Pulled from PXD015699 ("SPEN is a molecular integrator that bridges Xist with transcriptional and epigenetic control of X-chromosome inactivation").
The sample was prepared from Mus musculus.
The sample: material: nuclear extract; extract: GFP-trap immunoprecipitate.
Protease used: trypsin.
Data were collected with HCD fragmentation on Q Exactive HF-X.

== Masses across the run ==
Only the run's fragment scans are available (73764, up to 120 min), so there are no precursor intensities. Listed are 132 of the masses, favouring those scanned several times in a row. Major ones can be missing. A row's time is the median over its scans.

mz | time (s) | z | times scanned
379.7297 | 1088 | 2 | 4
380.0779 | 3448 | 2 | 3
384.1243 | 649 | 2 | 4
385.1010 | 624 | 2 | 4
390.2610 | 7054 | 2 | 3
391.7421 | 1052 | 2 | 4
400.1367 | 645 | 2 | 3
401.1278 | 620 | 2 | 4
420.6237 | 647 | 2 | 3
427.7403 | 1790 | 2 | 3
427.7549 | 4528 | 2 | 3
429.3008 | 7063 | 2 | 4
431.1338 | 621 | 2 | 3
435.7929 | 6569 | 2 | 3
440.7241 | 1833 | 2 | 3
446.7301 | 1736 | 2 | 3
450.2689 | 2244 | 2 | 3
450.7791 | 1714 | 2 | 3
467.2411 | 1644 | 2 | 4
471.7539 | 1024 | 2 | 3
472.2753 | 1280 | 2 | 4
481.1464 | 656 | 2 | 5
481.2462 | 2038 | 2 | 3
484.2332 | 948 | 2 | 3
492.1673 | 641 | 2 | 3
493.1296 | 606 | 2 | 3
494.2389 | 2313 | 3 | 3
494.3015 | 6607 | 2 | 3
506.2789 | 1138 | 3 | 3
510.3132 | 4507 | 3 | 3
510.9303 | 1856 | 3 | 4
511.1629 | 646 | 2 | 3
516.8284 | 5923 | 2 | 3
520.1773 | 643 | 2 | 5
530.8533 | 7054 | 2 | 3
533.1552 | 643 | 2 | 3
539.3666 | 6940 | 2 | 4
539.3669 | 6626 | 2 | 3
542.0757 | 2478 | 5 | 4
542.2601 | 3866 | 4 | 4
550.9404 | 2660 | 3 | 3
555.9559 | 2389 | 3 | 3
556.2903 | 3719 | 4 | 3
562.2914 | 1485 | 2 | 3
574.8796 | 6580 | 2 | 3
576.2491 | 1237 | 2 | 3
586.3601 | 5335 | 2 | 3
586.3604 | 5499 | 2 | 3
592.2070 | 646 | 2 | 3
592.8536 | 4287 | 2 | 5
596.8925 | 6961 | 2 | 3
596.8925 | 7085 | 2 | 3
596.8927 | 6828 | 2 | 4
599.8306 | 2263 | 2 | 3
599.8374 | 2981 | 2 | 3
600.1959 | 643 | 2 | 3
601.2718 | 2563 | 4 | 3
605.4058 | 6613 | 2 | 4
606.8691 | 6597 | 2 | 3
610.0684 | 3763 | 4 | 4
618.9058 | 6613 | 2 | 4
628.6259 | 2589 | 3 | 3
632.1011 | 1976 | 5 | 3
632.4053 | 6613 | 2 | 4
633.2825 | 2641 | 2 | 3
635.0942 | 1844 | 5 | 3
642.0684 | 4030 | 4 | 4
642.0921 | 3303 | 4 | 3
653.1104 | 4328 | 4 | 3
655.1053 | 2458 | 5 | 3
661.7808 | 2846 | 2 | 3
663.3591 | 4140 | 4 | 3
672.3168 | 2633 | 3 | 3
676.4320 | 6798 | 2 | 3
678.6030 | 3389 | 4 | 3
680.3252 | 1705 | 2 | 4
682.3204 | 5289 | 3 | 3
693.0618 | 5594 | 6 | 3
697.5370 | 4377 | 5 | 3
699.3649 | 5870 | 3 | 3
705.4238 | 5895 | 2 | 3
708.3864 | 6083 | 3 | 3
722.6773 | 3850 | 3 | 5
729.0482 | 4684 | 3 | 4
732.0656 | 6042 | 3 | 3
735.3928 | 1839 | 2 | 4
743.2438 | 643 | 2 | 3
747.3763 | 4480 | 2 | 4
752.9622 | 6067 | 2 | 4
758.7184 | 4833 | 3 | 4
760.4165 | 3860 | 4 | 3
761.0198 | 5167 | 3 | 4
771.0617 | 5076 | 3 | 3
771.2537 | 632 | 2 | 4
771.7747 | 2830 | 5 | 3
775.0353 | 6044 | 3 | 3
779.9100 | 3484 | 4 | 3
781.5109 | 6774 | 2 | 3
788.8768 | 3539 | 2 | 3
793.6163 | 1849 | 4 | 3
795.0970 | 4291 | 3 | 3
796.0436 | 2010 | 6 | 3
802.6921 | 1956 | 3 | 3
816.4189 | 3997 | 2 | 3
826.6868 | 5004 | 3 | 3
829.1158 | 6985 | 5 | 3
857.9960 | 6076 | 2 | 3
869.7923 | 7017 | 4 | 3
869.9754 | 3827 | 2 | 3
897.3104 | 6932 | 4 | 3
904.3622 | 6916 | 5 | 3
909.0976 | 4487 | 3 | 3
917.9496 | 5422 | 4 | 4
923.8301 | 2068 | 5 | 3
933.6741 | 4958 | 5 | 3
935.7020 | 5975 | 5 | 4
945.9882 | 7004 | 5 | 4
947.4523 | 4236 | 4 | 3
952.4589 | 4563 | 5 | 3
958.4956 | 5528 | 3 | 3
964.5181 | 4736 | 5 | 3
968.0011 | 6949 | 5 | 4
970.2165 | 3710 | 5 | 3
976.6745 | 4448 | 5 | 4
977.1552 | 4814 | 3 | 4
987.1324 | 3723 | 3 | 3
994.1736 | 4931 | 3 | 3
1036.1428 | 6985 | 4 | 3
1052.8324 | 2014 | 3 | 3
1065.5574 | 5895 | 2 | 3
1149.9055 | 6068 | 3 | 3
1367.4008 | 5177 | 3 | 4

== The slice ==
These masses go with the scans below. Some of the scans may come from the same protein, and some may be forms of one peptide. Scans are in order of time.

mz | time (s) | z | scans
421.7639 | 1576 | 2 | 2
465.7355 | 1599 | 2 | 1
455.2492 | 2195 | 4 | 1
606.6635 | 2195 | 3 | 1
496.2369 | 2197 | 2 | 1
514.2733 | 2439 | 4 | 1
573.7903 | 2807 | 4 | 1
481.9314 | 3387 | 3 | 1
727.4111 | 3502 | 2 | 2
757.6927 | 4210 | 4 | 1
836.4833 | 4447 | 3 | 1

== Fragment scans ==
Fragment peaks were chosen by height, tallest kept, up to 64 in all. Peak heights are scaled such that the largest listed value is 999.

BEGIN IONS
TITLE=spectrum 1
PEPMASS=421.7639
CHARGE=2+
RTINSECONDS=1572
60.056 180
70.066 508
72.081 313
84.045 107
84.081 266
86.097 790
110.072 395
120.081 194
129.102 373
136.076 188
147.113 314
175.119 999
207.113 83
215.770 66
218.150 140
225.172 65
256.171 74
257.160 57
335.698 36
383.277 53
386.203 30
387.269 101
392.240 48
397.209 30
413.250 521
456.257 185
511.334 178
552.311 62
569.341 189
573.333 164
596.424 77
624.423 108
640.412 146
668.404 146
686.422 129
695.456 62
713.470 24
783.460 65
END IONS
Best candidate: RIGELVR (98%)
Peaks accounted for: 72.081 imm V, 84.045 imm E-H2O, 86.097 imm L/I, 175.119 y1, 257.160 y2-NH3, 387.269 y3, 413.250 precursor-NH3(2+), 456.257 b4, 552.311 b5-NH3, 569.341 b5, 573.333 y5, 640.412 a6, 668.404 b6, 686.422 y6

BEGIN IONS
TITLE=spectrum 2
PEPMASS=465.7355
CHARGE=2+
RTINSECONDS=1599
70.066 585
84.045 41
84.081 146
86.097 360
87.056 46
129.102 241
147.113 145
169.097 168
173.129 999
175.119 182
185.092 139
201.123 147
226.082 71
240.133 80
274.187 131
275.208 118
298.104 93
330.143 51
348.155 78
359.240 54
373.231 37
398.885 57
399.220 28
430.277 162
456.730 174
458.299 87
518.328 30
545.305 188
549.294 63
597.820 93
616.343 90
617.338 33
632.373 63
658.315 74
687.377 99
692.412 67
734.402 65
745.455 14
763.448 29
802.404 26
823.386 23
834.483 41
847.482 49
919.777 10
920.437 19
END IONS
Best candidate: QDAADAALR (99%)
Peaks accounted for: 84.045 imm Q-NH3, 86.097 imm L/I, 175.119 y1, 226.082 b2-H2O, 298.104 b3-NH3, 359.240 y3, 430.277 y4, 456.730 precursor-H2O(2+), 545.305 y5, 616.343 y6, 687.377 y7, 802.404 y8

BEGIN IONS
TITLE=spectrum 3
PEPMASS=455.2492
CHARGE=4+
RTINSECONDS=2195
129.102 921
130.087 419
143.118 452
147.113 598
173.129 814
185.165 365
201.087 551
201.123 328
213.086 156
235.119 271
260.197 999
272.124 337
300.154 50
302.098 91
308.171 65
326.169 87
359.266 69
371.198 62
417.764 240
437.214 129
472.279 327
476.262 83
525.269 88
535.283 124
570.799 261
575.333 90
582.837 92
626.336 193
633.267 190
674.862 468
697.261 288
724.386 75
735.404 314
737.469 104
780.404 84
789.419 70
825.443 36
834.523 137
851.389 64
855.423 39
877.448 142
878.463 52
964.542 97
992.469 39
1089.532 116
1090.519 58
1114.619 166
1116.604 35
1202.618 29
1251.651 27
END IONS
Best candidate: VAAEVPHGSKQELPDLK (90%)
Peaks accounted for: 129.102 y1-H2O, 130.087 y1-NH3, 143.118 a2, 147.113 y1, 260.197 y2, 272.124 internal AAE, 300.154 internal AEV, 326.169 internal EVP, 371.198 b4, 472.279 y4, 626.336 y11(2+), 674.862 y12(2+), 724.386 y13(2+), 780.404 y14-NH3(2+), 825.443 y7-NH3, 1114.619 y10, 1251.651 y11
Likely interfering peptide: DGELHVAEHPAGHLVLK, charge 4, m/z 456.25; its peaks: 302.098 b3, 359.266 y3, 737.469 y7, 834.523 y8, 851.389 b8

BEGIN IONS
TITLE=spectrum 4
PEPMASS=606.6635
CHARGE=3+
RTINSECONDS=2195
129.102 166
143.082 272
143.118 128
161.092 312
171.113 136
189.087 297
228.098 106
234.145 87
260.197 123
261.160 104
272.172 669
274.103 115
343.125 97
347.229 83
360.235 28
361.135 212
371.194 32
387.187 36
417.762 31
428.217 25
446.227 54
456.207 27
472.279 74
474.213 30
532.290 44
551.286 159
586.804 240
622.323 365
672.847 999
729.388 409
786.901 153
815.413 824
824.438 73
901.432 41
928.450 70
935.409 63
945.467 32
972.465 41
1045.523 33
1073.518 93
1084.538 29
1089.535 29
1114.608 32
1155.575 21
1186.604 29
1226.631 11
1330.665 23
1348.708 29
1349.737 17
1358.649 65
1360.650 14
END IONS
The same neutral mass as scan 3, in a different charge state and at about the same time. Recurring here: that scan's b4, y2, y4 and y10.
Best candidate: VAAEVPHGSKQELPDLK (90%)
Peaks accounted for: 129.102 y1-H2O, 143.118 a2, 171.113 b2, 260.197 y2, 371.194 b4, 472.279 y4, 824.438 y15(2+), 1114.608 y10

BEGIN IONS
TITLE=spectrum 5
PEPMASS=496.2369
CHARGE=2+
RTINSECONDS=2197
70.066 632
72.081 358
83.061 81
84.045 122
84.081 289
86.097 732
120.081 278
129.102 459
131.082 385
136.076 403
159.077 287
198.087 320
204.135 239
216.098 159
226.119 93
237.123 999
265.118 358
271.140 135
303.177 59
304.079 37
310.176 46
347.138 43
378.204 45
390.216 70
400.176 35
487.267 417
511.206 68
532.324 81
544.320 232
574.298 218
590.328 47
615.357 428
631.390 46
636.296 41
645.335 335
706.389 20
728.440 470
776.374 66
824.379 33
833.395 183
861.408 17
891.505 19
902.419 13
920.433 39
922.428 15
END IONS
Best candidate: ASGMASPWGK (99%)
Peaks accounted for: 70.066 imm P, 84.081 imm K-NH3, 129.102 y1-H2O, 131.082 a2, 159.077 b2, 198.087 b3-H2O, 204.135 y2, 216.098 b3, 347.138 b4, 390.216 y3, 487.267 y4, 574.298 y5, 645.335 y6, 776.374 y7, 833.395 y8, 902.419 y9-H2O, 920.433 y9
Likely interfering peptide: TYLAGQIAR, charge 2, m/z 496.78; its peaks: 265.118 b2, 378.204 b3, 544.320 y5, 615.357 y6, 728.440 y7, 891.505 y8

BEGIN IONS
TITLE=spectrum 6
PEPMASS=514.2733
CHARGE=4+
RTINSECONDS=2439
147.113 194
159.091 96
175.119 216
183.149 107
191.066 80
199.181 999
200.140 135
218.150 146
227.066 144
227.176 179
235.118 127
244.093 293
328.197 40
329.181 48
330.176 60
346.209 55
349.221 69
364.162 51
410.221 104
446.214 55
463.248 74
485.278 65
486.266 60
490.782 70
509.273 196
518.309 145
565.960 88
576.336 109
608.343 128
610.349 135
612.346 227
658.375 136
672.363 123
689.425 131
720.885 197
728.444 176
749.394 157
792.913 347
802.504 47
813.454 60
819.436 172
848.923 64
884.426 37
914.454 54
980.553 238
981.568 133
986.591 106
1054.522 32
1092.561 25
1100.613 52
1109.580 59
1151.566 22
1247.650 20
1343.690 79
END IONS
Best candidate: LIDQSGPPHEPKFVYQAK (99%)
Peaks accounted for: 147.113 y1, 199.181 a2, 200.140 y2-H2O, 218.150 y2, 227.176 b2, 235.118 internal PH, 244.093 internal DQ, 328.197 y3-H2O, 329.181 y3-NH3, 346.209 y3, 364.162 internal PHE, 490.782 y8(2+), 509.273 y4, 608.343 y5, 672.363 y11(2+), 720.885 y12(2+), 749.394 y13(2+), 792.913 y14(2+), 914.454 y16(2+), 980.553 y8, 1092.561 y9-NH3, 1343.690 y11

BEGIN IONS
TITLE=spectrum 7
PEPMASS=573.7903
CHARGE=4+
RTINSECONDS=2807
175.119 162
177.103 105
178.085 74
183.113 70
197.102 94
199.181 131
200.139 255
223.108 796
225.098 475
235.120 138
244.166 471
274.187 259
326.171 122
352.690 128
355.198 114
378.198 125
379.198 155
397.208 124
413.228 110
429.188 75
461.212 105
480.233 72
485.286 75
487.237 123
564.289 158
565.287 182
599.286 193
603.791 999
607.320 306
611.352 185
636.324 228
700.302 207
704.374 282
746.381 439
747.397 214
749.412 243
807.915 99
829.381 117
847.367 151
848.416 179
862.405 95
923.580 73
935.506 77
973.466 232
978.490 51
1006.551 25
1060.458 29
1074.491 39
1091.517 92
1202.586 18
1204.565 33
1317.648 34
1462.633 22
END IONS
Best candidate: SHGFAAEFKLIDQSGPPHEPK (99%)
Peaks accounted for: 197.102 a2, 225.098 b2, 244.166 y2, 352.690 y6(2+), 355.198 y3-H2O, 429.188 b4, 461.212 internal PPHE, 480.233 y9-NH3(2+), 607.320 y5, 700.302 b7, 704.374 y6, 847.367 b8, 1074.491 y10-NH3, 1091.517 y10

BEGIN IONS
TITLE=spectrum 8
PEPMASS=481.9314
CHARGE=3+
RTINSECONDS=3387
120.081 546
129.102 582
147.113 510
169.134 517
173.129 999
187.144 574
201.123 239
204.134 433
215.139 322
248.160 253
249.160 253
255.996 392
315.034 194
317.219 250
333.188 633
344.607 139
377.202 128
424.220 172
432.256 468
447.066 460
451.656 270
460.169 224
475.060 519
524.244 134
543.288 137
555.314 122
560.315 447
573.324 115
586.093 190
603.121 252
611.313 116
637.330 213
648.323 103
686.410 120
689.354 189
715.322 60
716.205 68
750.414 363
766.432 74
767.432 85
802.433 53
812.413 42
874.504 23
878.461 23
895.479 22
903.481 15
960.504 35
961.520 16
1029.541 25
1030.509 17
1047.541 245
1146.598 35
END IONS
Best candidate: SLPVSGTLEQVASR (99%)
Peaks accounted for: 173.129 a2, 201.123 b2, 333.188 y3, 432.256 y4, 543.288 y5-NH3, 555.314 internal PVSGTL, 560.315 y5, 689.354 y6, 802.433 y7, 903.481 y8, 960.504 y9, 1029.541 y10-H2O, 1030.509 y10-NH3, 1047.541 y10, 1146.598 y11

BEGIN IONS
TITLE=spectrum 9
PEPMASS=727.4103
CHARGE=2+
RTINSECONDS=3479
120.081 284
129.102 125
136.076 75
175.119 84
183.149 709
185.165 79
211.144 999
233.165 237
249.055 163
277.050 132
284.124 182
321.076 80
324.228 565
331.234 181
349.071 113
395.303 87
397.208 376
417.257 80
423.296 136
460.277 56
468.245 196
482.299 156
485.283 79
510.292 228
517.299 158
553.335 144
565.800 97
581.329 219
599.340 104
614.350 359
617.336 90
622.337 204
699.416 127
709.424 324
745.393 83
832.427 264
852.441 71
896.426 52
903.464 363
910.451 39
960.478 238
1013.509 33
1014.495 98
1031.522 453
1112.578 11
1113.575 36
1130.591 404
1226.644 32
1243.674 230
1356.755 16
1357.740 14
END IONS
Best candidate: no confident match

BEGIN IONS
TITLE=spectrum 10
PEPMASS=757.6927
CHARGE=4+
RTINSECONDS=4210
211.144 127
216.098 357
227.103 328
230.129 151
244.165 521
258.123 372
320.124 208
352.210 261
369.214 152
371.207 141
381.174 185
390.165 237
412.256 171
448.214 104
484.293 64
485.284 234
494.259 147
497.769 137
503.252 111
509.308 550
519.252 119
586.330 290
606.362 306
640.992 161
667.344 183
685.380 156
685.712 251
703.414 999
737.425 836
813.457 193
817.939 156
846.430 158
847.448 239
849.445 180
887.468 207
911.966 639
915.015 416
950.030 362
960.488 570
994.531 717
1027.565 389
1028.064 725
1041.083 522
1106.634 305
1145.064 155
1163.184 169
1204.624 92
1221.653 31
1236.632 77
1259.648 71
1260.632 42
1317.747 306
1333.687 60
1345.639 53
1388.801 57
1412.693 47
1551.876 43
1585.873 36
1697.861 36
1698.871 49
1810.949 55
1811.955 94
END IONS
Best candidate: LPPGRGALAQLGRPPSASTALSLLPPPPPAK (90%)
Peaks accounted for: 211.144 b2, 352.210 y7(2+), 412.256 y4, 509.308 y5, 606.362 y6, 703.414 y7, 950.030 b20(2+), 1041.083 b22-H2O(2+), 1106.634 b23(2+), 1163.184 b24(2+), 1388.801 y14, 1551.876 b16-NH3

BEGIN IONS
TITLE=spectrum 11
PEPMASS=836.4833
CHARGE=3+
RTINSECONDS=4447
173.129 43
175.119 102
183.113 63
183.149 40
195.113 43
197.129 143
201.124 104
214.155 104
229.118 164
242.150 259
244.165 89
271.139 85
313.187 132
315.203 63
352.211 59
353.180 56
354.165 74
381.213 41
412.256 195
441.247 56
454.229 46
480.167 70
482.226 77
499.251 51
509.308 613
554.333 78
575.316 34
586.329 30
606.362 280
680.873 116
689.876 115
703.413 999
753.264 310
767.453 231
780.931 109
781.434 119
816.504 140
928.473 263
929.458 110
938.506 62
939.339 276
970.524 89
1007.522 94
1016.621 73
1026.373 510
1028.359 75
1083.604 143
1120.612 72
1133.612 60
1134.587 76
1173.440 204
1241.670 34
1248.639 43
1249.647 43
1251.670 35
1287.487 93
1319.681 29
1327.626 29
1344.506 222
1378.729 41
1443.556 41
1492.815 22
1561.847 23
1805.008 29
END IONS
Compared with scan 10, this peptide measures about 520.31 Da lighter. The peaks in common include that scan's y4, y5, y6, y7 and y7(2+). Shifted by that mass, divided by the ion's charge: scan 10's b20(2+) to 689.876 (b15(2+) here).
Best candidate: GALAQLGRPPSASTALSLLPPPPPAK (99%)
Peaks accounted for: 195.113 internal PP, 201.124 y2-NH3, 214.155 a3, 242.150 b3, 313.187 b4, 315.203 y3, 352.211 y7(2+), 353.180 internal PPSA, 412.256 y4, 441.247 b5, 509.308 y5, 554.333 b6, 606.362 y6, 680.873 b15-H2O(2+), 689.876 b15(2+), 703.413 y7, 767.453 b8, 780.931 b17-H2O(2+), 781.434 b17-H2O(2+) isotope, 816.504 y8, 1016.621 y10, 1561.847 b17-NH3

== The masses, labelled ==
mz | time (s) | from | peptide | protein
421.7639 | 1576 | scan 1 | RIGELVR | Adar
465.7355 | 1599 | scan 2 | QDAADAALR | Adar
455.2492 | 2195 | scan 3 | VAAEVPHGSKQELPDLK | Wiz
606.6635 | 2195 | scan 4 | VAAEVPHGSKQELPDLK | Wiz
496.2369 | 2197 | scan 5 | ASGMASPWGK | Wiz
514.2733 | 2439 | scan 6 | LIDQSGPPHEPKFVYQAK | Adar
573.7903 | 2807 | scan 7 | SHGFAAEFKLIDQSGPPHEPK | Adar
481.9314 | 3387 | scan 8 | SLPVSGTLEQVASR | Wiz
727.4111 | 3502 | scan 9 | no label | -
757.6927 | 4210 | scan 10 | LPPGRGALAQLGRPPSASTALSLLPPPPPAK | Wiz
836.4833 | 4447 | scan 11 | GALAQLGRPPSASTALSLLPPPPPAK | Wiz

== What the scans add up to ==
- Scans 1, 2, 6 and 7: 4 peptides of Double-stranded RNA-specific adenosine deaminase (Adar, Q99MU3). These scans cover residues 664-670, 686-712 and 731-739 of its 1178 residues.
- Scans 3, 4, 5, 8, 10 and 11: 5 peptides of Widely-interspaced zinc finger motifs (Wiz, F6ZBR8). These scans cover residues 109-122, 127-143, 375-405 and 411-420 of its 1059 residues.